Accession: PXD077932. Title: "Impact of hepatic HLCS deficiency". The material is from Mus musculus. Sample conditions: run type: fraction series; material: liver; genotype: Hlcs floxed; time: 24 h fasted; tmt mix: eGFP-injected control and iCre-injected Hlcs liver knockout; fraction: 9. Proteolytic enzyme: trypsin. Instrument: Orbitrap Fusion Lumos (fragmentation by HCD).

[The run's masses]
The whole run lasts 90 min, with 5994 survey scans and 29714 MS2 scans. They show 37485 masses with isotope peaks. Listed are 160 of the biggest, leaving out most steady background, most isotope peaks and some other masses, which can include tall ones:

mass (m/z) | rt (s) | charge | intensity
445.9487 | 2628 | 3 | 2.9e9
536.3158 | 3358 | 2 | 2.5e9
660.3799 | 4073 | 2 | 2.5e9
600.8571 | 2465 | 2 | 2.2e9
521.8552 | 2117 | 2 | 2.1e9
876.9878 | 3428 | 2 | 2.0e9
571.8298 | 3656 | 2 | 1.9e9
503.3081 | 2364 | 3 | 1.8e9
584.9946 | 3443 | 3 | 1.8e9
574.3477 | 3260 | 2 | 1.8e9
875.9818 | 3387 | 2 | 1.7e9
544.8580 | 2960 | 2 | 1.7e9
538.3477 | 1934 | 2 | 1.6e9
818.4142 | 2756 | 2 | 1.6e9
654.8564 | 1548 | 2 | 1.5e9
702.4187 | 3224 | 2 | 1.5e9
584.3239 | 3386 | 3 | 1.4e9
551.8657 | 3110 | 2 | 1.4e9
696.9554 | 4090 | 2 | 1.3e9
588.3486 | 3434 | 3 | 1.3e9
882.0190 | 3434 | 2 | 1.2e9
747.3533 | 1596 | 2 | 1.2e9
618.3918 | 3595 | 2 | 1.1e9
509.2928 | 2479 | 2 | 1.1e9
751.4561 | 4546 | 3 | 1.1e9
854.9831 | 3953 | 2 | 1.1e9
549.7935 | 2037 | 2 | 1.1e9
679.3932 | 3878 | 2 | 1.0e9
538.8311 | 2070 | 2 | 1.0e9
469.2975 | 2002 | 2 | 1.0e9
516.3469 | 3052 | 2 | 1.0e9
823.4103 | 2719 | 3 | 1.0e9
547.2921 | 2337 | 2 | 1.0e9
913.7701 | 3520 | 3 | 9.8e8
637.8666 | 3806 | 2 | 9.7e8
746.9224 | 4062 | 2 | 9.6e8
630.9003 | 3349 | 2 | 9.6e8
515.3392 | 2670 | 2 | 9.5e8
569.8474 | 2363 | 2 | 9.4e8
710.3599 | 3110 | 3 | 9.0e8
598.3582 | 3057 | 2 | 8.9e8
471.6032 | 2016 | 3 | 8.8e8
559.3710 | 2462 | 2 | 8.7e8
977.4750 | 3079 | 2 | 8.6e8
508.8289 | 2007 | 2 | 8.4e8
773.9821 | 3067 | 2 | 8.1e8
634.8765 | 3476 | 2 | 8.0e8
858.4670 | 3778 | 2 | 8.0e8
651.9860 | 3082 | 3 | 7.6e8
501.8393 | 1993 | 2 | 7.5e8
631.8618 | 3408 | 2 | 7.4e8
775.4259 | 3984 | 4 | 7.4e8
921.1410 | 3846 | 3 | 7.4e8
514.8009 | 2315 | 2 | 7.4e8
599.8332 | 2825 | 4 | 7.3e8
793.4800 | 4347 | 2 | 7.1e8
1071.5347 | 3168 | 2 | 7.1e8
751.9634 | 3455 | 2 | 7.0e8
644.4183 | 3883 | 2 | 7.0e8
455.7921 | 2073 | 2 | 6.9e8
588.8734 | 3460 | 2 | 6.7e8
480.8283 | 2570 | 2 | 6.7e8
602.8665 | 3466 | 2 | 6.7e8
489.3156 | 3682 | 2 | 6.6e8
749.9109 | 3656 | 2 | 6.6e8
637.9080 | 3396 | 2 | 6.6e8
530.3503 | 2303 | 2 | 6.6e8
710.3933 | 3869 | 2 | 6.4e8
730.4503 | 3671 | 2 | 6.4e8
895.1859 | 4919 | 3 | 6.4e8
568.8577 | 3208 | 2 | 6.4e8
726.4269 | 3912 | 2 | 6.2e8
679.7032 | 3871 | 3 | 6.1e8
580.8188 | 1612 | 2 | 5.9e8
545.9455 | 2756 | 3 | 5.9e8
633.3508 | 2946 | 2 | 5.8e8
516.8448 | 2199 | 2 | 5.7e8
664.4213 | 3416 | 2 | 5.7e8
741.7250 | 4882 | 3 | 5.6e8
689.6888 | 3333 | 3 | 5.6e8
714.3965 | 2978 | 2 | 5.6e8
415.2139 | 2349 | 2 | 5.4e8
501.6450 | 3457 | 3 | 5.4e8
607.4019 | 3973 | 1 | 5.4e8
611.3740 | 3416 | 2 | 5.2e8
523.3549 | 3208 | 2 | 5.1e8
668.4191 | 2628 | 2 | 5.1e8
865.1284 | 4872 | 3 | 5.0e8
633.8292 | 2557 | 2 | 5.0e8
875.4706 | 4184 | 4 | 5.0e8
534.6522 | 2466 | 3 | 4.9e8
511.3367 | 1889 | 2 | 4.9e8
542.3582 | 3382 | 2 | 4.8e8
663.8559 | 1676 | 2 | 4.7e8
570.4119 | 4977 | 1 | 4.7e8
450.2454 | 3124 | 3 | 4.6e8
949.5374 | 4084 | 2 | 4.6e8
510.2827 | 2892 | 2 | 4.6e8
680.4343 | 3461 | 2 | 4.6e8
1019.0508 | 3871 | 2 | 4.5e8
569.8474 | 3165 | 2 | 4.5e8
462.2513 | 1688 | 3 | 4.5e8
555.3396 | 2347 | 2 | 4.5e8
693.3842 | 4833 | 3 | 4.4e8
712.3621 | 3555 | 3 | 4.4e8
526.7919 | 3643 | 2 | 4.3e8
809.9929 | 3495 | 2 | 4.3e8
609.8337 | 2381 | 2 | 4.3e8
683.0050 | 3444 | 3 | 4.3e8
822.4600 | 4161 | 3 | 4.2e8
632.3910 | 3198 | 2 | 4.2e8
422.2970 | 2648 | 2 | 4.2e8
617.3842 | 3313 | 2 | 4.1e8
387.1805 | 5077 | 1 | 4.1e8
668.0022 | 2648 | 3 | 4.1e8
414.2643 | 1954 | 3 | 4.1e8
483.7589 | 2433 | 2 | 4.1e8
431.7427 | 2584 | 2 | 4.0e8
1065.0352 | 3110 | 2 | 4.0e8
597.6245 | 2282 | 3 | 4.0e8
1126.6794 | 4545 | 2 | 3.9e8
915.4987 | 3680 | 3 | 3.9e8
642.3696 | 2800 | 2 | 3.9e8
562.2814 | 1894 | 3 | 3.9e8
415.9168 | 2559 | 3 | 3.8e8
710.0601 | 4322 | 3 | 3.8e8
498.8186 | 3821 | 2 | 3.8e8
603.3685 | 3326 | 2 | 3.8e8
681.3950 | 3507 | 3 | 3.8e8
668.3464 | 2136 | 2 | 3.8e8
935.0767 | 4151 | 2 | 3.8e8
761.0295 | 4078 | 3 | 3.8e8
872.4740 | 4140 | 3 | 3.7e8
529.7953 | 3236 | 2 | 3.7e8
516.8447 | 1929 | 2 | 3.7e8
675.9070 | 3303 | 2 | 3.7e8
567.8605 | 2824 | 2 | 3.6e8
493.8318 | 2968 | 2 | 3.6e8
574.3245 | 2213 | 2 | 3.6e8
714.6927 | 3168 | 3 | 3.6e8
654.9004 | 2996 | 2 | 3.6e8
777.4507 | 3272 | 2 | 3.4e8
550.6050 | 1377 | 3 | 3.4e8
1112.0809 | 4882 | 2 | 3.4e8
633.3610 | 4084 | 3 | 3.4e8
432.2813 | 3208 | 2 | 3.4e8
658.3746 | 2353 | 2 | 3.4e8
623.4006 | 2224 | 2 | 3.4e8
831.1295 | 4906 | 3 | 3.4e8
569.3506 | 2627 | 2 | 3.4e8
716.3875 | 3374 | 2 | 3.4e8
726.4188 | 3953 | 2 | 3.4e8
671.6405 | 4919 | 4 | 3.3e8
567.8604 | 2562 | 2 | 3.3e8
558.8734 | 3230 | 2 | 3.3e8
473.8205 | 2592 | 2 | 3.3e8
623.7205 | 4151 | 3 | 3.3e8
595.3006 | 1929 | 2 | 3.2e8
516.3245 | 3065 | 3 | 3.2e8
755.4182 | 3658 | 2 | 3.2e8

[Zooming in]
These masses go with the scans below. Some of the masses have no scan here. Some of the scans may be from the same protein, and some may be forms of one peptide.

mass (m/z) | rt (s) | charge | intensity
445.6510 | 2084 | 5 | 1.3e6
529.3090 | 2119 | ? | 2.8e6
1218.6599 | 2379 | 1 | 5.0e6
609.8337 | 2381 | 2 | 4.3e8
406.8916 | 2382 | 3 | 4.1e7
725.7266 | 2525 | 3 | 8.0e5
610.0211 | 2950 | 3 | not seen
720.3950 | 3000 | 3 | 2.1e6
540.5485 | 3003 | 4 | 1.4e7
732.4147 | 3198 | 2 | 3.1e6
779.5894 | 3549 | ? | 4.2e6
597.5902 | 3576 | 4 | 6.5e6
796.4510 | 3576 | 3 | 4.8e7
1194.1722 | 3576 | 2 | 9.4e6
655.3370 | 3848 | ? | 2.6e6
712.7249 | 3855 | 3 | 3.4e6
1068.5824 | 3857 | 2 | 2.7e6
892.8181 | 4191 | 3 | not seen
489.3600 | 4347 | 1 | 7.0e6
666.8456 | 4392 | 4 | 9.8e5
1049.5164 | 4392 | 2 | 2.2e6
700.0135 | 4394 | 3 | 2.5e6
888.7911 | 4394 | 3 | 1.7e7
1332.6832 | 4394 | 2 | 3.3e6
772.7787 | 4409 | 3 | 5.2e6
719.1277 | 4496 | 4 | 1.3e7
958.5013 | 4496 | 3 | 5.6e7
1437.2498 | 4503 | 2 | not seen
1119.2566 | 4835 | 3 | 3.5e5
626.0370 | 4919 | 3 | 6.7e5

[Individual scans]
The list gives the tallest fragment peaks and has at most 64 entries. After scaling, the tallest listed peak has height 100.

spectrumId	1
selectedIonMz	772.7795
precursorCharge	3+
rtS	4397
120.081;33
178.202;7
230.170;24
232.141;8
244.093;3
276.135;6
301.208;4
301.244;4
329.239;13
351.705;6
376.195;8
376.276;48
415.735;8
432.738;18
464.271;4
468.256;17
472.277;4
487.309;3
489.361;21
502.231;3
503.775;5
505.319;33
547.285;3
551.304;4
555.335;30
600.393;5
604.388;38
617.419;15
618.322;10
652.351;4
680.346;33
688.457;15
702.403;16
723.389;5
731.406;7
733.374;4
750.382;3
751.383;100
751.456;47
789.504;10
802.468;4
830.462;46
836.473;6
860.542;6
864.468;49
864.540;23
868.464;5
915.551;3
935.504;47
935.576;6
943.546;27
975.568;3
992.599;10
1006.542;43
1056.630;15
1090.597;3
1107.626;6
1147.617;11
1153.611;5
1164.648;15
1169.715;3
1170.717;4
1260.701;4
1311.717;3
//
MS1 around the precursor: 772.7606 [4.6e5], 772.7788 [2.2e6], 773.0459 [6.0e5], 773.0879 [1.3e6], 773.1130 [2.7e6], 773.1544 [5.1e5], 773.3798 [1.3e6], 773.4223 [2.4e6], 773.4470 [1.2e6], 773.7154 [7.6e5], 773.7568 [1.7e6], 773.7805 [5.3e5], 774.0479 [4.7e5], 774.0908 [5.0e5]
Marked peaks:
- 376.276: y(1) +K(tmt)
- 489.361: y(2) +L
- 617.419: y(3) +Q
- 688.457: y(4) +A
- 789.504: y(5) +T
- 860.542: y(6) +A
- 975.568: y(7) +D
- 1090.597: y(8) +D
- 1147.617: y(9) +G
- 1260.701: y(10) +I
- 329.239: b(1) +(tmt)-V
- 555.335: b(3) +PE
- 702.403: b(4) +F
- 830.462: b(5) +Q
- 943.546: b(6) +L
- 1056.630: b(7) +L
- 1169.715: b(8) +I
- 600.393: y(3)-NH3
- 301.244: a(1)
- 802.468: a(5)
- 915.551: a(6)
- 502.231: int PEFQ
- 120.081: imm(F)
- 230.170: whole tag
- 1170.717: b(8) 13C
Proposed peptide: (tmt)-VPEFQLLIGDDATAQLK(tmt)
Reliability: 0.99

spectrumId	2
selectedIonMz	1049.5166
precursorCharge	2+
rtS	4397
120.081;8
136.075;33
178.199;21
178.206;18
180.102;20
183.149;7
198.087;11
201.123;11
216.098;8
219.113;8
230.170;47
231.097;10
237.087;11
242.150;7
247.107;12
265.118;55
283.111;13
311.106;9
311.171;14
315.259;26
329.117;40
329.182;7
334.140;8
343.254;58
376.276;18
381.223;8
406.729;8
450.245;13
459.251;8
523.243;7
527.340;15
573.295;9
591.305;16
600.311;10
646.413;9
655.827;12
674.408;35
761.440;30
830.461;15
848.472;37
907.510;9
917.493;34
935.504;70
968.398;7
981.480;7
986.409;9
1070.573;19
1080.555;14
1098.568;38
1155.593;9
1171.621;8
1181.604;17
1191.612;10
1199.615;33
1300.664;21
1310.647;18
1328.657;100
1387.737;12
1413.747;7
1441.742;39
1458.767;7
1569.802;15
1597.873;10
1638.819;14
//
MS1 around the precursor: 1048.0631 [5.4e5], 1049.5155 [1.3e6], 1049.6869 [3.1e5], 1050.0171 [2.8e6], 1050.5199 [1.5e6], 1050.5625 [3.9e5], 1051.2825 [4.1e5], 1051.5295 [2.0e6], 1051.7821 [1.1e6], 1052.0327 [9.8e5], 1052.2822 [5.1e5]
Marked peaks:
- 329.117: y(2) +M(ox)Y
- 343.254: b(1) +(tmt)-L
- 527.340: b(3) +PS
- 674.408: b(4) +F
- 761.440: b(5) +S
- 848.472: b(6) +S
- 935.504: b(7) +S
- 1098.568: b(8) +Y
- 1199.615: b(9) +T
- 1328.657: b(10) +E
- 1441.742: b(11) +L
- 1569.802: b(12) +Q
- 265.118: y(2)-CH4SO
- 311.106: y(2)-H2O
- 830.461: b(6)-H2O
- 917.493: b(7)-H2O
- 1080.555: b(8)-H2O
- 1181.604: b(9)-H2O
- 1310.647: b(10)-H2O
- 1638.819: b(13)-H2O
- 315.259: a(1)
- 646.413: a(4)
- 907.510: a(7)
- 1070.573: a(8)
- 1171.621: a(9)
- 1300.664: a(10)
- 1413.747: a(11)
- 198.087: int QS-H2O
- 201.123: int SI
- 216.098: int QS
- 231.097: int TE
- 242.150: int LQ
- 311.171: int LQS-H2O
- 329.182: int LQS
- 120.081: imm(F)
- 136.075: imm(Y)
- 230.170: whole tag
Proposed peptide: (tmt)-LPSFSSSYTELQSIM(ox)Y
Reliability: 0.99

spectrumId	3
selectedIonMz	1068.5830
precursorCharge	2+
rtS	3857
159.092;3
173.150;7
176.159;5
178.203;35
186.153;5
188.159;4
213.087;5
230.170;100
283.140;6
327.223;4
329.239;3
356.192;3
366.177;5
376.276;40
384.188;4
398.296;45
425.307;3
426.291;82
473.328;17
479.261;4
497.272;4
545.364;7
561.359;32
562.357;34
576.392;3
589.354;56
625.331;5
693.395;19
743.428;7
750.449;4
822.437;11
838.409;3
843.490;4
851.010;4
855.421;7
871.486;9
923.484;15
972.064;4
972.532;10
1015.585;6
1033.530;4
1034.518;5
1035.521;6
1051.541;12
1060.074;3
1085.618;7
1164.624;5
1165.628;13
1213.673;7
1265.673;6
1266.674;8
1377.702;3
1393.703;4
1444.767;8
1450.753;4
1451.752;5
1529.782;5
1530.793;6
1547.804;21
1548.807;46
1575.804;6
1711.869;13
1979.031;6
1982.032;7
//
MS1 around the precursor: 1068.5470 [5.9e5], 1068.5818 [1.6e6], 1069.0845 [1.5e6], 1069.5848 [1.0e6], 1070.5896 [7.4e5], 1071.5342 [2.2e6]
Marked peaks:
- 376.276: y(1) +K(tmt)
- 562.357: y(2) +W
- 693.395: y(3) +M
- 822.437: y(4) +E
- 923.484: y(5) +T
- 1051.541: y(6) +Q
- 1164.624: y(7) +L
- 1265.673: y(8) +T
- 1450.753: y(10) +GQ
- 1547.804: y(11) +P
- 327.223: b(1) +(tmt)-P
- 426.291: b(2) +V
- 589.354: b(3) +Y
- 743.428: b(5) +PG
- 871.486: b(6) +Q
- 972.532: b(7) +T
- 1085.618: b(8) +L
- 1213.673: b(9) +Q
- 1033.530: y(6)-H2O
- 1034.518: y(6)-NH3
- 1530.793: y(11)-NH3
- 398.296: a(2)
- 561.359: a(3)
- 843.490: a(6)
- 1060.074: precursor-NH3(2+)
- 283.140: int PGQ
- 384.188: int PGQT
- 497.272: int PGQTL
- 625.331: int PGQTLQ
- 159.092: imm(W)
- 230.170: whole tag
- 1035.521: y(6)-NH3 13C
- 1266.674: y(8) 13C
- 1451.752: y(10) 13C
Proposed peptide: (tmt)-PVYPGQTLQTEMWK(tmt)
Reliability: 0.99

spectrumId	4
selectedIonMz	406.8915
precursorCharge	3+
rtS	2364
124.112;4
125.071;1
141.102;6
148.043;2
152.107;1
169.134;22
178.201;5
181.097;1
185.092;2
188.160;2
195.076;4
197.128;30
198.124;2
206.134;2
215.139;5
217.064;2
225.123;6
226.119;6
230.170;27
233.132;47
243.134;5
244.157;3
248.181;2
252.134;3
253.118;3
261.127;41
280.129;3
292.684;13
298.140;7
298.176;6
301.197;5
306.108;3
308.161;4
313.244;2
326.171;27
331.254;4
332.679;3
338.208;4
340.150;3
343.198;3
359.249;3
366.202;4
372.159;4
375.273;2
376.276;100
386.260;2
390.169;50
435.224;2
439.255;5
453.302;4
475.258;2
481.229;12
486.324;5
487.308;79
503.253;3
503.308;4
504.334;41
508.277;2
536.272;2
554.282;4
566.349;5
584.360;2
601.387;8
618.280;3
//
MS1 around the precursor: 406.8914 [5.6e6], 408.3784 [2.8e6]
Marked peaks:
- 376.276: y(1) +K(tmt)
- 504.334: y(2) +Q
- 601.387: y(3) +P
- 301.197: y(3)(2+)
- 261.127: b(2) +M(ox)L
- 390.169: b(3) +E
- 503.253: b(4) +I
- 618.280: b(5) +D
- 359.249: y(1)-NH3
- 486.324: y(2)-H2O
- 487.308: y(2)-NH3
- 244.157: y(2)-NH3(2+)
- 584.360: y(3)-NH3
- 292.684: y(3)-NH3(2+)
- 197.128: b(2)-CH4SO
- 326.171: b(3)-CH4SO
- 372.159: b(3)-H2O
- 439.255: b(4)-CH4SO
- 554.282: b(5)-CH4SO
- 233.132: a(2)
- 475.258: a(4)
- 198.124: int PQ-CO
- 215.139: int LE-CO
- 225.123: int LE-H2O
- 226.119: int PQ
- 243.134: int LE
- 230.170: whole tag
Proposed peptide: M(ox)LEIDPQK(tmt)
Reliability: 0.99

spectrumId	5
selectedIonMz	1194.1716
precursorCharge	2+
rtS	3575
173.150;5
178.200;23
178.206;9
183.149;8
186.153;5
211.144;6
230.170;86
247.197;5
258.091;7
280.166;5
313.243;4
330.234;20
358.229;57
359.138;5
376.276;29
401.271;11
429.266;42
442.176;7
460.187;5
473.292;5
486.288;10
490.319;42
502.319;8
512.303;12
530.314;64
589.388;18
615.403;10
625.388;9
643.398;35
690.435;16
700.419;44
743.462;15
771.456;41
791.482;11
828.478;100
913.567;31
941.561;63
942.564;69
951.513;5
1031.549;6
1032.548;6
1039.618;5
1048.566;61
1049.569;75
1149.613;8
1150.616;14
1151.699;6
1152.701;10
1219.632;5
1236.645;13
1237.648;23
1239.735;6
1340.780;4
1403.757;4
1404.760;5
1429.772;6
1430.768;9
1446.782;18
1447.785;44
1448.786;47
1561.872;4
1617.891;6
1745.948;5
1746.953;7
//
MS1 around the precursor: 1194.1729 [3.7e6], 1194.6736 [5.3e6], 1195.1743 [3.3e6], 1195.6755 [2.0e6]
Marked peaks:
- 376.276: y(1) +K(tmt)
- 490.319: y(2) +N
- 589.388: y(3) +V
- 690.435: y(4) +T
- 791.482: y(5) +T
- 951.513: y(6) +C(cam)
- 1048.566: y(7) +P
- 1149.613: y(8) +T
- 1236.645: y(9) +S
- 1446.782: y(11) +PI
- 358.229: b(1) +(tmt)-Q
- 429.266: b(2) +A
- 530.314: b(3) +T
- 643.398: b(4) +L
- 700.419: b(5) +G
- 771.456: b(6) +A
- 828.478: b(7) +G
- 941.561: b(8) +L
- 1151.699: b(10) +PI
- 473.292: y(2)-NH3
- 1031.549: y(7)-NH3
- 512.303: b(3)-H2O
- 625.388: b(4)-H2O
- 330.234: a(1)
- 401.271: a(2)
- 502.319: a(3)
- 615.403: a(4)
- 743.462: a(6)
- 913.567: a(8)
- 183.149: int LP-CO
- 211.144: int LP
- 258.091: int PC(cam)
- 359.138: int TPC(cam)
- 460.187: int TPC(cam)T
- 230.170: whole tag
- 942.564: b(8) 13C
- 1032.548: y(7)-NH3 13C
- 1049.569: y(7) 13C
Proposed peptide: (tmt)-QATLGAGLPISTPC(cam)TTVNK(tmt)
Reliability: 0.99

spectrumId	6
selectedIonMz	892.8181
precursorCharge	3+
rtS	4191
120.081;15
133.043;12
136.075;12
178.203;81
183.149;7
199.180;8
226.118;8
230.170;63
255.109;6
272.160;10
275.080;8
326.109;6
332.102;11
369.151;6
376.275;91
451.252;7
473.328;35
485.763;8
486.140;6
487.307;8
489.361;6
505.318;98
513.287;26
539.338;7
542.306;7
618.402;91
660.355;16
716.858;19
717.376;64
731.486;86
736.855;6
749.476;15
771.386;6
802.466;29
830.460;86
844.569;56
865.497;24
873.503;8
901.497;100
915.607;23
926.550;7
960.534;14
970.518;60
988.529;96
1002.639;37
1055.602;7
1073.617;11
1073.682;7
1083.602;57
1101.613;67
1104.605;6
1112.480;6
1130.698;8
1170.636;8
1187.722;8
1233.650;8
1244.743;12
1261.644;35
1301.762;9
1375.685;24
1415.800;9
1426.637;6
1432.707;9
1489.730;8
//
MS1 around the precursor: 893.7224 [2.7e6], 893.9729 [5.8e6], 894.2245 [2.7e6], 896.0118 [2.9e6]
Marked peaks:
- 376.275: y(1) +K(tmt)
- 505.318: y(2) +E
- 618.402: y(3) +I
- 731.486: y(4) +L
- 844.569: y(5) +L
- 915.607: y(6) +A
- 1002.639: y(7) +S
- 1073.682: y(8) +A
- 1130.698: y(9) +G
- 1187.722: y(10) +G
- 1244.743: y(11) +G
- 1301.762: y(12) +G
- 1415.800: y(13) +N
- 513.287: b(3) +(tmt)-PGE
- 660.355: b(4) +F
- 717.376: b(5) +G
- 830.460: b(6) +L
- 901.497: b(7) +A
- 988.529: b(8) +S
- 1101.613: b(9) +I
- 1261.644: b(10) +C(cam)
- 1375.685: b(11) +N
- 1432.707: b(12) +G
- 1489.730: b(13) +G
- 487.307: y(2)-H2O
- 970.518: b(8)-H2O
- 1083.602: b(9)-H2O
- 802.466: a(6)
- 873.503: a(7)
- 960.534: a(8)
- 1073.617: a(9)
- 1233.650: a(10)
- 272.160: int LAS
- 275.080: int C(cam)N
- 332.102: int C(cam)NG
- 120.081: imm(F)
- 133.043: imm(C(cam))
- 230.170: whole tag
Proposed peptide: (tmt)-PGEFGLASIC(cam)NGGGGASALLIEK(tmt)
Reliability: 0.99

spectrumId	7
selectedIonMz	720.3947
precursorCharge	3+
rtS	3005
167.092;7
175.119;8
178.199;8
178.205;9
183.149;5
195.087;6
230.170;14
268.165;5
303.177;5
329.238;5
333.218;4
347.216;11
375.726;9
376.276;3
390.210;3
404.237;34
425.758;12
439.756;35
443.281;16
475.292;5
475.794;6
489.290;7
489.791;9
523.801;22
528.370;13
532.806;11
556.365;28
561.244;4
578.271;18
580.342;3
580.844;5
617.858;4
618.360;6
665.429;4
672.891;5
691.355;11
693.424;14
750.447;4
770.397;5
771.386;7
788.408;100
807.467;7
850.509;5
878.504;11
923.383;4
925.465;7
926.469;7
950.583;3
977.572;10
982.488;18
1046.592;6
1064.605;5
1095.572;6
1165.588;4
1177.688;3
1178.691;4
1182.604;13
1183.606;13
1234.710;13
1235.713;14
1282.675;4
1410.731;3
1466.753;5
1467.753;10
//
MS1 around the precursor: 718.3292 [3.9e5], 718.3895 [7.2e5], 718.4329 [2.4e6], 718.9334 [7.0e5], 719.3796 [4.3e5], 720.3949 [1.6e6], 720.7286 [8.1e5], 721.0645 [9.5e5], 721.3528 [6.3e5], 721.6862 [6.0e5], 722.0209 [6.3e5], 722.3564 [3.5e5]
Marked peaks:
- 175.119: y(1) +R
- 303.177: y(3) +GA
- 390.210: y(4) +S
- 578.271: y(6) +GM
- 691.355: y(7) +I
- 788.408: y(8) +P
- 925.465: y(9) +H
- 982.488: y(10) +G
- 1095.572: y(11) +L
- 1182.604: y(12) +S
- 1466.753: y(16)
- 329.238: b(1) +(tmt)-V
- 443.281: b(2) +N
- 556.365: b(3) +I
- 693.424: b(4) +H
- 347.216: b(4)(2+)
- 750.447: b(5) +G
- 375.726: b(5)(2+)
- 807.467: b(6) +G
- 404.237: b(6)(2+)
- 878.504: b(7) +A
- 439.756: b(7)(2+)
- 977.572: b(8) +V
- 489.290: b(8)(2+)
- 1064.605: b(9) +S
- 532.806: b(9)(2+)
- 1177.688: b(10) +L
- 1234.710: b(11) +G
- 617.858: b(11)(2+)
- 561.244: y(6)-NH3
- 770.397: y(8)-H2O
- 771.386: y(8)-NH3
- 1165.588: y(12)-NH3
- 1046.592: b(9)-H2O
- 523.801: b(9)-H2O(2+)
- 580.342: b(10)-H2O(2+)
- 528.370: a(3)
- 665.429: a(4)
- 850.509: a(7)
- 167.092: int HG-CO
- 195.087: int HG
- 268.165: int PIG
- 230.170: whole tag
- 926.469: y(9) 13C
- 1178.691: b(10) 13C
- 1183.606: y(12) 13C
- 1235.713: b(11) 13C
Proposed peptide: (tmt)-VNIHGGAVSLGHPIGMSGAR
Reliability: 0.99

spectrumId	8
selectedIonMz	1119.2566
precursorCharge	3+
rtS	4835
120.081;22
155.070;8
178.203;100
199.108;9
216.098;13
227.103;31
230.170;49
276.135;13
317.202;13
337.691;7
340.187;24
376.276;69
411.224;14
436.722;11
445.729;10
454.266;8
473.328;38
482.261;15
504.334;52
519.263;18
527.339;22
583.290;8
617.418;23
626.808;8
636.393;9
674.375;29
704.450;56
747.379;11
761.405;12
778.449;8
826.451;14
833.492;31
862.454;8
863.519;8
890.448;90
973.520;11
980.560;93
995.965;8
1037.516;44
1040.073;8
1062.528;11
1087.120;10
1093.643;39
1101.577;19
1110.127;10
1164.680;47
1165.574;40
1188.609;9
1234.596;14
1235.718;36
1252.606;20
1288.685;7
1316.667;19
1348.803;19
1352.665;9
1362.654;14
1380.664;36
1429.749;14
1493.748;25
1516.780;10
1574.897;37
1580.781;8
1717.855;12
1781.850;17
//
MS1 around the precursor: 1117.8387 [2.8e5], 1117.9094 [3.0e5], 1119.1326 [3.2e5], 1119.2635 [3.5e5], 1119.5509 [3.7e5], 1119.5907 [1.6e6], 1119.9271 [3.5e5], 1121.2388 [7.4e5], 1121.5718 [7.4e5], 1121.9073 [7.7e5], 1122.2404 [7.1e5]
Marked peaks:
- 376.276: y(1) +K(tmt)
- 504.334: y(2) +Q
- 617.418: y(3) +I
- 704.450: y(4) +S
- 833.492: y(5) +E
- 980.560: y(6) +F
- 1093.643: y(7) +I
- 1164.680: y(8) +A
- 1235.718: y(9) +A
- 1348.803: y(10) +L
- 1574.897: y(12) +PE
- 317.202: b(1) +(tmt)-S
- 527.339: b(3) +PL
- 674.375: b(4) +M(ox)
- 761.405: b(5) +S
- 890.448: b(6) +E
- 1037.516: b(7) +F
- 1165.574: b(8) +Q
- 1252.606: b(9) +S
- 1380.664: b(10) +Q
- 1493.748: b(11) +I
- 1580.781: b(12) +S
- 1781.850: b(14) +SN
- 826.451: b(6)-CH4SO
- 973.520: b(7)-CH4SO
- 1101.577: b(8)-CH4SO
- 1188.609: b(9)-CH4SO
- 1234.596: b(9)-H2O
- 1316.667: b(10)-CH4SO
- 1362.654: b(10)-H2O
- 1429.749: b(11)-CH4SO
- 1516.780: b(12)-CH4SO
- 1717.855: b(14)-CH4SO
- 862.454: a(6)
- 1352.665: a(10)
- 199.108: int PE-CO
- 216.098: int QS
- 227.103: int PE
- 276.135: int FQ
- 340.187: int PEL
- 411.224: int PELA
- 482.261: int PELAA
- 120.081: imm(F)
- 230.170: whole tag
Proposed peptide: (tmt)-SPLM(ox)SEFQSQISSNPELAAIFESIQK(tmt)
Reliability: 0.99

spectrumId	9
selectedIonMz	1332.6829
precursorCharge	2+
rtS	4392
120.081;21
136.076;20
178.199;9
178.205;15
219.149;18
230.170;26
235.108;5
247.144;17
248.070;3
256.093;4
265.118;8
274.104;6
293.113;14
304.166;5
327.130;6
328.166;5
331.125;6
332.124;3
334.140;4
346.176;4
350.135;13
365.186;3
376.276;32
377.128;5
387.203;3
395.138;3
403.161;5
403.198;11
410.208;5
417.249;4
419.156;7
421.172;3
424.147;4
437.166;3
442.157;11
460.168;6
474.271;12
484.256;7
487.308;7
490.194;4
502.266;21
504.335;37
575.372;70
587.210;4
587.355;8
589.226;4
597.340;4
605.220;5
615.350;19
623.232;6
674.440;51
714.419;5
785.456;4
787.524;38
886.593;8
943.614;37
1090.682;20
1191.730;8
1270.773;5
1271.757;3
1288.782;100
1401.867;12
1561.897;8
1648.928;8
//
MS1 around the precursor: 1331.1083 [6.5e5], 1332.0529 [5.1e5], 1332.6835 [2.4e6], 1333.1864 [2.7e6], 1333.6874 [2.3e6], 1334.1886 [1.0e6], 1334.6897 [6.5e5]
Marked peaks:
- 376.276: y(1) +K(tmt)
- 504.335: y(2) +Q
- 575.372: y(3) +A
- 674.440: y(4) +V
- 787.524: y(5) +I
- 886.593: y(6) +V
- 943.614: y(7) +G
- 1090.682: y(8) +F
- 1191.730: y(9) +T
- 1288.782: y(10) +P
- 1401.867: y(11) +L
- 1561.897: y(12) +C(cam)
- 1648.928: y(13) +S
- 247.144: b(2) +FV
- 410.208: b(3) +Y
- 487.308: y(2)-NH3
- 1270.773: y(10)-H2O
- 1271.757: y(10)-NH3
- 219.149: a(2)
- 235.108: int FS
- 248.070: int SC(cam)
- 256.093: int EGS-H2O
- 265.118: int YE-CO
- 274.104: int EGS
- 293.113: int YE
- 304.166: int FGV
- 328.166: int PTF-H2O
- 331.125: int GSAD
- 332.124: int YEG-H2O
- 334.140: int ADF
- 346.176: int PTF
- 350.135: int YEG
- 377.128: int FSC(cam)-H2O
- 395.138: int FSC(cam)
- 403.198: int PTFG
- 417.249: int FGVI
- 421.172: int SADF
- 437.166: int YEGS
- 502.266: int PTFGV
- 615.350: int PTFGVI
- 120.081: imm(F)
- 136.076: imm(Y)
- 230.170: whole tag
Proposed peptide: FVYEGSADFSC(cam)LPTFGVIVAQK(tmt)
Reliability: 0.99

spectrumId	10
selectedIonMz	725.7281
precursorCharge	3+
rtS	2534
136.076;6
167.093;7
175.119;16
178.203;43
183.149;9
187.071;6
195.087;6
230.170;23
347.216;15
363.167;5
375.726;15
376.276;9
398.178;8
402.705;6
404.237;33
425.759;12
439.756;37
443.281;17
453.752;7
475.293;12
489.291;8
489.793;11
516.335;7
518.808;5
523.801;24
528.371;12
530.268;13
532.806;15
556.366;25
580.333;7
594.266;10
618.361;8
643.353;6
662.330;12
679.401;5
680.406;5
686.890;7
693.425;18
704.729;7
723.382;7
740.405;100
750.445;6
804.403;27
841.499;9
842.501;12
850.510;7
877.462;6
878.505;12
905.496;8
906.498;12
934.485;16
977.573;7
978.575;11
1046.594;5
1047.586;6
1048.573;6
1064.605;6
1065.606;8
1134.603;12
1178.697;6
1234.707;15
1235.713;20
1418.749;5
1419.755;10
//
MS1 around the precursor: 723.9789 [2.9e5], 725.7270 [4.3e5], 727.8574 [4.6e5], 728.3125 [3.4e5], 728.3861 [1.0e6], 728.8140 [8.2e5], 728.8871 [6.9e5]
Against scan 7, this peptide measures about 16.00 Da heavier. Shared peaks include that scan's b(7), b(7)(2+), b(8), b(8)(2+), b(9), b(9)(2+), b(11) and y(1). Moved by the same mass: scan 7's y(6) to 594.266, y(8) to 804.403.
Marked peaks:
- 175.119: y(1) +R
- 594.266: y(6)
- 804.403: y(8) +PI
- 402.705: y(8)(2+)
- 443.281: b(2) +(tmt)-VN
- 556.366: b(3) +I
- 693.425: b(4) +H
- 347.216: b(4)(2+)
- 750.445: b(5) +G
- 375.726: b(5)(2+)
- 404.237: b(6)(2+) +G
- 878.505: b(7) +A
- 439.756: b(7)(2+)
- 977.573: b(8) +V
- 489.291: b(8)(2+)
- 1064.605: b(9) +S
- 532.806: b(9)(2+)
- 1234.707: b(11) +LG
- 530.268: y(6)-CH4SO
- 643.353: y(7)-CH4SO
- 740.405: y(8)-CH4SO
- 877.462: y(9)-CH4SO
- 934.485: y(10)-CH4SO
- 1134.603: y(12)-CH4SO
- 1418.749: y(16)-CH4SO
- 1046.594: b(9)-H2O
- 1047.586: b(9)-NH3
- 523.801: b(9)-H2O(2+)
- 528.371: a(3)
- 850.510: a(7)
- 167.093: int HG-CO
- 195.087: int HG
- 230.170: whole tag
- 1065.606: b(9) 13C
- 1235.713: b(11) 13C
Proposed peptide: (tmt)-VNIHGGAVSLGHPIGM(ox)SGAR
Reliability: 0.99

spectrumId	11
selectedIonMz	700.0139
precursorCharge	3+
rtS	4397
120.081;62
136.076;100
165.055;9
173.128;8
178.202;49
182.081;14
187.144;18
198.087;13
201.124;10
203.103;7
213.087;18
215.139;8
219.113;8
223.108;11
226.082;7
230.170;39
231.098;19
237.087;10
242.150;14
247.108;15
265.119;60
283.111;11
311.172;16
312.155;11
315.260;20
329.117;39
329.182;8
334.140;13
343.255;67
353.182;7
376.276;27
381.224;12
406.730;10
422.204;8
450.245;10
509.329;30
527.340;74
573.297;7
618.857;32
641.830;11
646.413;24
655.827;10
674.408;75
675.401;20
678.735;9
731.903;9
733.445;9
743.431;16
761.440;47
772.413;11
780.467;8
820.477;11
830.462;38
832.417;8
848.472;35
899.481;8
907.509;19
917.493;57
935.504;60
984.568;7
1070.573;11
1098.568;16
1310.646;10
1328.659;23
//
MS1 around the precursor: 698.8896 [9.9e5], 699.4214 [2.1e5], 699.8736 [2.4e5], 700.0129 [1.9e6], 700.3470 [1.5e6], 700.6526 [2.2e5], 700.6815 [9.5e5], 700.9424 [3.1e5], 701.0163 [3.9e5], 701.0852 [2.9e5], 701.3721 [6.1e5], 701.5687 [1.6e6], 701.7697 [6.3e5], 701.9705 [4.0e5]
The same neutral mass as scan 2, in a different charge state and at about the same time. The peaks in common include that scan's b(3), b(4), b(5), b(6), b(7), b(8), b(10) and y(2).
Marked peaks:
- 182.081: y(1) +Y
- 329.117: y(2) +M(ox)
- 343.255: b(1) +(tmt)-L
- 527.340: b(3) +PS
- 674.408: b(4) +F
- 761.440: b(5) +S
- 848.472: b(6) +S
- 935.504: b(7) +S
- 1098.568: b(8) +Y
- 1328.659: b(10) +TE
- 265.119: y(2)-CH4SO
- 509.329: b(3)-H2O
- 743.431: b(5)-H2O
- 830.462: b(6)-H2O
- 917.493: b(7)-H2O
- 1310.646: b(10)-H2O
- 315.260: a(1)
- 646.413: a(4)
- 733.445: a(5)
- 820.477: a(6)
- 907.509: a(7)
- 1070.573: a(8)
- 173.128: int SI-CO
- 201.124: int SI
- 203.103: int TE-CO
- 213.087: int TE-H2O
- 231.098: int TE
- 242.150: int LQ
- 311.172: int LQS-H2O
- 329.182: int LQS
- 120.081: imm(F)
- 136.076: imm(Y)
- 230.170: whole tag
Proposed peptide: (tmt)-LPSFSSSYTELQSIM(ox)Y
Reliability: 0.99

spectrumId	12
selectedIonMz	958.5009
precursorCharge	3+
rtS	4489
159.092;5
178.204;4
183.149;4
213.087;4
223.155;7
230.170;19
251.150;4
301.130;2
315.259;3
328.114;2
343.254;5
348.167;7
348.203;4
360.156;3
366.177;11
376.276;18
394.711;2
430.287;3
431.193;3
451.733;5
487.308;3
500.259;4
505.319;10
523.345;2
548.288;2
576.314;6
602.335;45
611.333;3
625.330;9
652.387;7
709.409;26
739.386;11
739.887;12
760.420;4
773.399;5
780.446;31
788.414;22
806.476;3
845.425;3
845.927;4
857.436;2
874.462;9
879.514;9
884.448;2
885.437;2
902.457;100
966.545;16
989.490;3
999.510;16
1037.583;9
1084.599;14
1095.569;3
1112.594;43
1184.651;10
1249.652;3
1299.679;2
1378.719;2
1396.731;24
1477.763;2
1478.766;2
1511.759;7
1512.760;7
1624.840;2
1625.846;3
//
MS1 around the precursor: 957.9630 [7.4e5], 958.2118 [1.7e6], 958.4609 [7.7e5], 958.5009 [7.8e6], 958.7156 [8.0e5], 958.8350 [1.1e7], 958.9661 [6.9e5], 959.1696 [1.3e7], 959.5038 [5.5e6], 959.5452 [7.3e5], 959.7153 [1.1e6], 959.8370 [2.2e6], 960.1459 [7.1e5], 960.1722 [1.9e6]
Marked peaks:
- 376.276: y(1) +K(tmt)
- 505.319: y(2) +E
- 652.387: y(3) +F
- 709.409: y(4) +G
- 780.446: y(5) +A
- 879.514: y(6) +V
- 966.545: y(7) +S
- 1037.583: y(8) +A
- 1184.651: y(9) +F
- 1299.679: y(10) +D
- 1396.731: y(11) +P
- 1511.759: y(12) +D
- 1624.840: y(13) +I
- 343.254: b(1) +(tmt)-L
- 430.287: b(2) +S
- 487.308: b(3) +G
- 602.335: b(4) +D
- 788.414: b(5) +W
- 902.457: b(6) +N
- 999.510: b(7) +P
- 1112.594: b(8) +L
- 1249.652: b(9) +H
- 625.330: b(9)(2+)
- 1477.763: b(11) +ID
- 739.386: b(11)(2+)
- 845.425: b(13)(2+) +PD
- 1378.719: y(11)-H2O
- 884.448: b(6)-H2O
- 885.437: b(6)-NH3
- 1095.569: b(8)-NH3
- 989.490: b(16)-NH3(2+)
- 315.259: a(1)
- 760.420: a(5)
- 874.462: a(6)
- 1084.599: a(8)
- 213.087: int DP
- 223.155: int LH-CO
- 251.150: int LH
- 301.130: int WN
- 328.114: int DPD
- 348.203: int PLH
- 360.156: int PDF
- 366.177: int HID
- 431.193: int PDFA
- 576.314: int PLHID
- 159.092: imm(W)
- 230.170: whole tag
- 739.887: b(11)(2+) 13C
- 845.927: b(13)(2+) 13C
- 1478.766: b(11) 13C
- 1512.760: y(12) 13C
- 1625.846: y(13) 13C
Proposed peptide: (tmt)-LSGDWNPLHIDPDFASVAGFEK(tmt)
Reliability: 0.99

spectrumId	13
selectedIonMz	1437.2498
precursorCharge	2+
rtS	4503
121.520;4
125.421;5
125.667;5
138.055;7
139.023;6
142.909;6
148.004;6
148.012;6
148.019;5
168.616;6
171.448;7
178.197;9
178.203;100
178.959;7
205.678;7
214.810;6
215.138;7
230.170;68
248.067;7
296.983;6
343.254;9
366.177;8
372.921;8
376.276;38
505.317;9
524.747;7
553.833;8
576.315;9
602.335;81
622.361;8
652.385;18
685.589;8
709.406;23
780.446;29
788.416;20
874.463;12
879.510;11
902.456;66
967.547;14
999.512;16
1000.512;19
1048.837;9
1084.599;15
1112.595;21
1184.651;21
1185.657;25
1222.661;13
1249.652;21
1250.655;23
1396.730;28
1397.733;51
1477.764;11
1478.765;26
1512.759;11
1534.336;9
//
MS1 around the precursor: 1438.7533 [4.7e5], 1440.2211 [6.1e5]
The same neutral mass as scan 12, in a different charge state and at about the same time. The peaks in common include that scan's y(1), y(2), y(3), y(4), y(5), y(6), y(9) and y(11).
Marked peaks:
- 376.276: y(1) +K(tmt)
- 505.317: y(2) +E
- 652.385: y(3) +F
- 709.406: y(4) +G
- 780.446: y(5) +A
- 879.510: y(6) +V
- 1184.651: y(9) +FAS
- 1396.730: y(11) +PD
- 343.254: b(1) +(tmt)-L
- 602.335: b(4) +SGD
- 788.416: b(5) +W
- 902.456: b(6) +N
- 999.512: b(7) +P
- 1112.595: b(8) +L
- 1249.652: b(9) +H
- 1477.764: b(11) +ID
- 874.463: a(6)
- 1084.599: a(8)
- 366.177: int HID
- 576.315: int PLHID
- 230.170: whole tag
- 1000.512: b(7) 13C
- 1185.657: y(9) 13C
- 1250.655: b(9) 13C
Proposed peptide: (tmt)-LSGDWNPLHIDPDFASVAGFEK(tmt)
Reliability: 0.99

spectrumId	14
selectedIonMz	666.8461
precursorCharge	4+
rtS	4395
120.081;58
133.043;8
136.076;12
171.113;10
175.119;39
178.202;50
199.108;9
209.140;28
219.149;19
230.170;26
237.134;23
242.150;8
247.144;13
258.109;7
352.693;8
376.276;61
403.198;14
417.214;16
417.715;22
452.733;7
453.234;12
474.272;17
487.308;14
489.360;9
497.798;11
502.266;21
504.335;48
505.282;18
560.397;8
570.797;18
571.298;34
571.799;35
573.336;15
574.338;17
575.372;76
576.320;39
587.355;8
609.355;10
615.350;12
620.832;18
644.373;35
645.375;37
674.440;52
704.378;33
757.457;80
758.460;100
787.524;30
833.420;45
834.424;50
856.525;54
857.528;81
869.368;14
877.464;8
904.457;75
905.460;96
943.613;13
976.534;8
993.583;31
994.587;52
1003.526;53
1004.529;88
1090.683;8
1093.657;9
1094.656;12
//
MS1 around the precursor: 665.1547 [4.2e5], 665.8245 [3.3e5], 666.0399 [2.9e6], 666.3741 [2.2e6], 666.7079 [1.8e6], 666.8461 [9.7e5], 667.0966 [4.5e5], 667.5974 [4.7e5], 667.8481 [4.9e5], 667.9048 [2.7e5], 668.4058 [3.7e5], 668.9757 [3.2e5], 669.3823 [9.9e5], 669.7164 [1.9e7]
Same neutral mass as scan 9, in a different charge state and at about the same time. Shared peaks include scan 9's b(2), y(1), y(2), y(3), y(4), y(5), y(7) and y(8).
Marked peaks:
- 376.276: y(1) +K(tmt)
- 504.335: y(2) +Q
- 575.372: y(3) +A
- 674.440: y(4) +V
- 787.524: y(5) +I
- 943.613: y(7) +GV
- 1090.683: y(8) +F
- 247.144: b(2) +FV
- 869.368: b(8)
- 487.308: y(2)-NH3
- 219.149: a(2)
- 403.198: int PTFG
- 502.266: int PTFGV
- 615.350: int PTFGVI
- 120.081: imm(F)
- 133.043: imm(C(cam))
- 136.076: imm(Y)
- 230.170: whole tag
Proposed peptide: FVYEGSADFSC(cam)LPTFGVIVAQK(tmt)
Reliability: 0.90

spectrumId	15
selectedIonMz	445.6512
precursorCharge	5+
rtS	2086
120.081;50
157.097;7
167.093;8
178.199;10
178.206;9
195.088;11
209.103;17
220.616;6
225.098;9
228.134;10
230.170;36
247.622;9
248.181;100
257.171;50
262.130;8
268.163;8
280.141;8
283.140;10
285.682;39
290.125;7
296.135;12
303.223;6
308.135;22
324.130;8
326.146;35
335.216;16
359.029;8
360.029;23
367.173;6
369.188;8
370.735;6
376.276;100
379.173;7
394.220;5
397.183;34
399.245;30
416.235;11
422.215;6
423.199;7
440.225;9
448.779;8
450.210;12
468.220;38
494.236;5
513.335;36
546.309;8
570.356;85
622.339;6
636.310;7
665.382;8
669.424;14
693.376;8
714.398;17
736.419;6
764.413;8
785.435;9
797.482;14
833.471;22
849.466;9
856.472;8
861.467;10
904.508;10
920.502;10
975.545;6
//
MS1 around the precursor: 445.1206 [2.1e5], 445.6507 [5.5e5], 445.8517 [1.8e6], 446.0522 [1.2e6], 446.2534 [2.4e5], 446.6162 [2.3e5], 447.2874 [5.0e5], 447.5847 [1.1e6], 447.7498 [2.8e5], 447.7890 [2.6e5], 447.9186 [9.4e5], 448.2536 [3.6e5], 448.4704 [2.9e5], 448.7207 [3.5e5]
Marked peaks:
- 376.276: y(1) +K(tmt)
- 513.335: y(2) +H
- 257.171: y(2)(2+)
- 570.356: y(3) +G
- 285.682: y(3)(2+)
- 669.424: y(4) +V
- 335.216: y(4)(2+)
- 370.735: y(5)(2+) +A
- 797.482: y(6) +G
- 399.245: y(6)(2+)
- 448.779: y(7)(2+) +V
- 303.223: a(1)
- 157.097: int VG
- 167.093: int GH-CO
- 195.088: int GH
- 209.103: int HA
- 225.098: int SH
- 228.134: int VGA
- 280.141: int HAA
- 296.135: int SHA
- 367.173: int SHAA
- 120.081: imm(F)
- 230.170: whole tag
Proposed peptide: (tmt)-TSHAAPAATSGFVGAVGHK(tmt)
Reliability: 0.90

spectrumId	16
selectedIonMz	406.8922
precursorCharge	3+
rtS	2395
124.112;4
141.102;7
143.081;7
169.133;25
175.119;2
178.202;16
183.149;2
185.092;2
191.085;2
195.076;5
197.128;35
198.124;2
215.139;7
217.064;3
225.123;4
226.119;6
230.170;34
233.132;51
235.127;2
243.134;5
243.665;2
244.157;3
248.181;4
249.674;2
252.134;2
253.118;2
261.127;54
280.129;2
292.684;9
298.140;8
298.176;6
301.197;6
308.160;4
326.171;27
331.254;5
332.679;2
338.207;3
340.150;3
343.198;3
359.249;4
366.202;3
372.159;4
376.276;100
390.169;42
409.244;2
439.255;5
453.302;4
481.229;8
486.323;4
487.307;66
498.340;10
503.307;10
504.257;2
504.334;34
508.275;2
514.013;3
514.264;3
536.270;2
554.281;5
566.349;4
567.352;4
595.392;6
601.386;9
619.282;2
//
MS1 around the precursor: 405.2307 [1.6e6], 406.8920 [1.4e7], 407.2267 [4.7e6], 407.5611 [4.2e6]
The same precursor as scan 4. The peaks in common include scan 4's b(2), b(3), y(1), y(2), y(3) and y(3)(2+).
Marked peaks:
- 376.276: y(1) +K(tmt)
- 504.334: y(2) +Q
- 601.386: y(3) +P
- 301.197: y(3)(2+)
- 261.127: b(2) +M(ox)L
- 390.169: b(3) +E
- 359.249: y(1)-NH3
- 486.323: y(2)-H2O
- 487.307: y(2)-NH3
- 244.157: y(2)-NH3(2+)
- 292.684: y(3)-NH3(2+)
- 197.128: b(2)-CH4SO
- 326.171: b(3)-CH4SO
- 372.159: b(3)-H2O
- 439.255: b(4)-CH4SO
- 554.281: b(5)-CH4SO
- 233.132: a(2)
- 198.124: int PQ-CO
- 215.139: int LE-CO
- 225.123: int LE-H2O
- 226.119: int PQ
- 243.134: int LE
- 230.170: whole tag
Proposed peptide: M(ox)LEIDPQK(tmt)
Reliability: 0.95

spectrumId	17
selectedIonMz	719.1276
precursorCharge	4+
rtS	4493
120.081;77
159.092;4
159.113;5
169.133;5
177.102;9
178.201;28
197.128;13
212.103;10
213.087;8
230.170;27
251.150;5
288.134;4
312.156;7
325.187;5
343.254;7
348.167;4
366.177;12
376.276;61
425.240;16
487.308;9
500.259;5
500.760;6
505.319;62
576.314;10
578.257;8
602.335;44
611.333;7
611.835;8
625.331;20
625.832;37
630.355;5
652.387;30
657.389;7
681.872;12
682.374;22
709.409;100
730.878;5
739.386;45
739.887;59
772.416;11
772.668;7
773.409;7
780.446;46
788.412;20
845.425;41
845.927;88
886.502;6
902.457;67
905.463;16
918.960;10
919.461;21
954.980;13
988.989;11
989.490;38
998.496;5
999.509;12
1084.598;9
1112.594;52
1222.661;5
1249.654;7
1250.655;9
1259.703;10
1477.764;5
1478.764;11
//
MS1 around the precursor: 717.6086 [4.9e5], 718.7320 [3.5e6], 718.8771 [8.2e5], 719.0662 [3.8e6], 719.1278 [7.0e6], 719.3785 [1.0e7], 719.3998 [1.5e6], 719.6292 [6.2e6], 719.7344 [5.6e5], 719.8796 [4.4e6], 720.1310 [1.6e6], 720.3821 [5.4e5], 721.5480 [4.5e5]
Same neutral mass as scan 12, at another charge and at about the same time. Recurring here: that scan's b(11), b(11)(2+), b(13)(2+), y(1), y(2), y(3), y(4) and y(5).
Marked peaks:
- 376.276: y(1) +K(tmt)
- 505.319: y(2) +E
- 652.387: y(3) +F
- 709.409: y(4) +G
- 780.446: y(5) +A
- 343.254: b(1) +(tmt)-L
- 487.308: b(3) +SG
- 602.335: b(4) +D
- 788.412: b(5) +W
- 902.457: b(6) +N
- 999.509: b(7) +P
- 1112.594: b(8) +L
- 1249.654: b(9) +H
- 625.331: b(9)(2+)
- 681.872: b(10)(2+) +I
- 1477.764: b(11) +D
- 739.386: b(11)(2+)
- 845.425: b(13)(2+) +PD
- 918.960: b(14)(2+) +F
- 730.878: b(11)-NH3(2+)
- 988.989: b(16)-H2O(2+)
- 989.490: b(16)-NH3(2+)
- 1084.598: a(8)
- 212.103: int NP
- 213.087: int DP
- 251.150: int LH
- 325.187: int NPL
- 366.177: int HID
- 576.314: int PLHID
- 120.081: imm(F)
- 159.092: imm(W)
- 230.170: whole tag
- 739.887: b(11)(2+) 13C
- 919.461: b(14)(2+) 13C
- 1250.655: b(9) 13C
Proposed peptide: (tmt)-LSGDWNPLHIDPDFASVAGFEK(tmt)
Reliability: 0.99

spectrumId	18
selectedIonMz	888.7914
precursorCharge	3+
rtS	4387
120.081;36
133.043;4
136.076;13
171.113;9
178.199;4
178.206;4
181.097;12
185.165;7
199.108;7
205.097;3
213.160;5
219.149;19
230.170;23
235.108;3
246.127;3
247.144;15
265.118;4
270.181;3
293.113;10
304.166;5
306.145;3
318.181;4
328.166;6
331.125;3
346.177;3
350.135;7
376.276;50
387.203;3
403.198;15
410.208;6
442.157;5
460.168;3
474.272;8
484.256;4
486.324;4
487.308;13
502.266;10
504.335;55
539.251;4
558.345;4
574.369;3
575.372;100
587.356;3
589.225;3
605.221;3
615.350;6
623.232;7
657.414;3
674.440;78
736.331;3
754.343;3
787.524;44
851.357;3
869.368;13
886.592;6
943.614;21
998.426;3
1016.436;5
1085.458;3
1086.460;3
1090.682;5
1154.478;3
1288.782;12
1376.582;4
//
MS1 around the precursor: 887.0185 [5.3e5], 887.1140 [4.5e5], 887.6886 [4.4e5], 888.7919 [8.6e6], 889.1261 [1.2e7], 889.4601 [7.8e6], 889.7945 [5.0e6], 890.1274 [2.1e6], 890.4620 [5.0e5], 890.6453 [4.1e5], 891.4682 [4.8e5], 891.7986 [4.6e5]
Same neutral mass as scan 9, at another charge and at about the same time. Recurring here: that scan's y(2), y(3), y(4), y(5), y(6), y(7), y(8) and y(10).
Marked peaks:
- 376.276: y(1) +K(tmt)
- 504.335: y(2) +Q
- 575.372: y(3) +A
- 674.440: y(4) +V
- 787.524: y(5) +I
- 886.592: y(6) +V
- 943.614: y(7) +G
- 1090.682: y(8) +F
- 1288.782: y(10) +PT
- 247.144: b(2) +FV
- 410.208: b(3) +Y
- 539.251: b(4) +E
- 754.343: b(7) +GSA
- 869.368: b(8) +D
- 1016.436: b(9) +F
- 1376.582: b(12) +SC(cam)L
- 486.324: y(2)-H2O
- 487.308: y(2)-NH3
- 558.345: y(3)-NH3
- 657.414: y(4)-NH3
- 736.331: b(7)-H2O
- 851.357: b(8)-H2O
- 998.426: b(9)-H2O
- 1085.458: b(10)-H2O
- 219.149: a(2)
- 171.113: int VA
- 181.097: int PT-H2O
- 185.165: int VI-CO
- 199.108: int PT
- 205.097: int FG
- 213.160: int VI
- 235.108: int FS
- 265.118: int YE-CO
- 270.181: int GVI
- 293.113: int YE
- 304.166: int FGV
- 306.145: int TFG
- 328.166: int PTF-H2O
- 331.125: int GSAD
- 346.177: int PTF
- 350.135: int YEG
- 403.198: int PTFG
- 502.266: int PTFGV
- 615.350: int PTFGVI
- 120.081: imm(F)
- 133.043: imm(C(cam))
- 136.076: imm(Y)
- 230.170: whole tag
- 1086.460: b(10)-H2O 13C
Proposed peptide: FVYEGSADFSC(cam)LPTFGVIVAQK(tmt)
Reliability: 0.99

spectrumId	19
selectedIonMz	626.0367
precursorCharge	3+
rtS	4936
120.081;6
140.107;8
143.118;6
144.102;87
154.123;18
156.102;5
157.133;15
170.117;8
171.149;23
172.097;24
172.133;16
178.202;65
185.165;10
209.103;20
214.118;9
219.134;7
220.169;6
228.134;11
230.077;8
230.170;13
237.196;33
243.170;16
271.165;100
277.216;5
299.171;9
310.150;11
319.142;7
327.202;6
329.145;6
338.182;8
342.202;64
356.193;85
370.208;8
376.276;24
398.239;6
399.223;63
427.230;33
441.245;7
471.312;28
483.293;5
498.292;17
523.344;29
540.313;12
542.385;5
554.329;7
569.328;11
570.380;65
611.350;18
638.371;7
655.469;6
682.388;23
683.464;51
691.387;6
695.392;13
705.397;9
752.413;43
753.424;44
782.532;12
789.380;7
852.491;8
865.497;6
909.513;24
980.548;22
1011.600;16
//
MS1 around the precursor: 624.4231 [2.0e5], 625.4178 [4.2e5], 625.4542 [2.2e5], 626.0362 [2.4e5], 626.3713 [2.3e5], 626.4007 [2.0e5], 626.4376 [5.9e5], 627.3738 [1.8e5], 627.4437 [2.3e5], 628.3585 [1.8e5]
Marked peaks:
- 376.276: y(1) +K(tmt)
- 523.344: y(2) +F
- 638.371: y(3) +D
- 695.392: y(4) +G
- 752.413: y(5) +G
- 865.497: y(6) +L
- 471.312: b(3) +(tmt)-GAL
- 570.380: b(4) +V
- 683.464: b(5) +I
- 782.532: b(6) +V
- 1011.600: b(8) +ND
- 542.385: a(4)
- 655.469: a(5)
- 228.134: int LGG
- 230.077: int GGD
- 327.202: int IVN
- 329.145: int VND
- 120.081: imm(F)
- 230.170: whole tag
Proposed peptide: (tmt)-GALVIVNDLGGDFK(tmt)
Reliability: 0.99

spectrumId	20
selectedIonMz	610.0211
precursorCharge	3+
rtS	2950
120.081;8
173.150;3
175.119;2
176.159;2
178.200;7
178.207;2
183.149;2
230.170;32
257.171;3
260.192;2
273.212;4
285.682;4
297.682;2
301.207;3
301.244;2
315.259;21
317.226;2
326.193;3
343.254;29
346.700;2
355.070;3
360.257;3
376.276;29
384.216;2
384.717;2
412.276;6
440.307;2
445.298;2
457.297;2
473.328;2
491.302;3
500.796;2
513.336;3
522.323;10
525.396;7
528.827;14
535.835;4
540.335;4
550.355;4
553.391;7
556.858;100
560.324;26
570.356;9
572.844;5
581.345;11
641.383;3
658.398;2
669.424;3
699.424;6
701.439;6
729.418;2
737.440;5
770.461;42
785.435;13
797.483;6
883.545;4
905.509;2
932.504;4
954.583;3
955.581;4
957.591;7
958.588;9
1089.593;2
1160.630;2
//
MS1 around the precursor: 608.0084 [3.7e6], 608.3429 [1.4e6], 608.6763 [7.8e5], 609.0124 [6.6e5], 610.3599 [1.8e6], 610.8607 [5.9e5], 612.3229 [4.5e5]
Compared with scan 15, the neutral mass is about 396.18 Da lighter. Shared peaks include that scan's y(1), y(2), y(2)(2+), y(3), y(3)(2+), y(4) and y(6).
Marked peaks:
- 376.276: y(1) +K(tmt)
- 513.336: y(2) +H
- 257.171: y(2)(2+)
- 570.356: y(3) +G
- 285.682: y(3)(2+)
- 669.424: y(4) +V
- 797.483: y(6) +GA
- 301.207: b(1) +(tmt)-A
- 540.335: b(4) +PAA
- 641.383: b(5) +T
- 785.435: b(7) +SG
- 932.504: b(8) +F
- 273.212: a(1)
- 120.081: imm(F)
- 230.170: whole tag
Proposed peptide: (tmt)-APAATSGFVGAVGHK(tmt)
Reliability: 0.99

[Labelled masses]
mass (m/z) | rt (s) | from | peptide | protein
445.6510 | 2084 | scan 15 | (tmt)-TSHAAPAATSGFVGAVGHK(tmt) | Hsd17b4
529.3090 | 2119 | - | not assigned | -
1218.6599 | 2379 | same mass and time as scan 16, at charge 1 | M(ox)LEIDPQK(tmt) | Acat1
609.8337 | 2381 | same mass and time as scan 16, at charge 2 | M(ox)LEIDPQK(tmt) | Acat1
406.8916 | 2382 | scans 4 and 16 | M(ox)LEIDPQK(tmt) | Acat1
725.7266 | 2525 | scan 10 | (tmt)-VNIHGGAVSLGHPIGM(ox)SGAR | Acat1
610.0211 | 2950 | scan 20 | (tmt)-APAATSGFVGAVGHK(tmt) | Hsd17b4
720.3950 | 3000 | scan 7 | (tmt)-VNIHGGAVSLGHPIGMSGAR | Acat1
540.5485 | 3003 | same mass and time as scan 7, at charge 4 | (tmt)-VNIHGGAVSLGHPIGMSGAR | Acat1
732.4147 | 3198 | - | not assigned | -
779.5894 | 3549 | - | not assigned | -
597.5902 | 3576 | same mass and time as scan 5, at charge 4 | (tmt)-QATLGAGLPISTPC(cam)TTVNK(tmt) | Acat1
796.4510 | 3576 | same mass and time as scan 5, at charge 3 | (tmt)-QATLGAGLPISTPC(cam)TTVNK(tmt) | Acat1
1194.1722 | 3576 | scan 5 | (tmt)-QATLGAGLPISTPC(cam)TTVNK(tmt) | Acat1
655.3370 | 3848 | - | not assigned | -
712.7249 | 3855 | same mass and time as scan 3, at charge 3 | (tmt)-PVYPGQTLQTEMWK(tmt) | Hsd17b4
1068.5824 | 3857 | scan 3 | (tmt)-PVYPGQTLQTEMWK(tmt) | Hsd17b4
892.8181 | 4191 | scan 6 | (tmt)-PGEFGLASIC(cam)NGGGGASALLIEK(tmt) | Acat1
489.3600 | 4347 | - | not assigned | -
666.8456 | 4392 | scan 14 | FVYEGSADFSC(cam)LPTFGVIVAQK(tmt) | Hsd17b4
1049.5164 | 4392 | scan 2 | (tmt)-LPSFSSSYTELQSIM(ox)Y | Hsd17b4
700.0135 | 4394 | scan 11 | (tmt)-LPSFSSSYTELQSIM(ox)Y | Hsd17b4
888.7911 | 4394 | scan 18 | FVYEGSADFSC(cam)LPTFGVIVAQK(tmt) | Hsd17b4
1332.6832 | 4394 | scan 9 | FVYEGSADFSC(cam)LPTFGVIVAQK(tmt) | Hsd17b4
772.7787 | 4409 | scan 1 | (tmt)-VPEFQLLIGDDATAQLK(tmt) | Mpi
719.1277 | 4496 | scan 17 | (tmt)-LSGDWNPLHIDPDFASVAGFEK(tmt) | Hsd17b4
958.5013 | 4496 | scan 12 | (tmt)-LSGDWNPLHIDPDFASVAGFEK(tmt) | Hsd17b4
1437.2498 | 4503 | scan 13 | (tmt)-LSGDWNPLHIDPDFASVAGFEK(tmt) | Hsd17b4
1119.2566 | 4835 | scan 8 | (tmt)-SPLM(ox)SEFQSQISSNPELAAIFESIQK(tmt) | Cand1
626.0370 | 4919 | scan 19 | (tmt)-GALVIVNDLGGDFK(tmt) | Hsd17b4

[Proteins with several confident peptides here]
- Scans 2, 3, 9, 11, 12, 13, 14, 15, 17, 18, 19 and 20: 7 peptides of Peroxisomal multifunctional enzyme type 2 (Hsd17b4, P51660). These scans cover residues 33-46, 312-346, 362-383, 506-527 and 565-578 of its 735 residues.
- Scans 4, 5, 6, 7, 10 and 16: 4 peptides of Acetyl-CoA acetyltransferase, mitochondrial (Acat1, Q8QZT1). These scans cover residues 103-121, 363-390 and 401-423 of its 424 residues.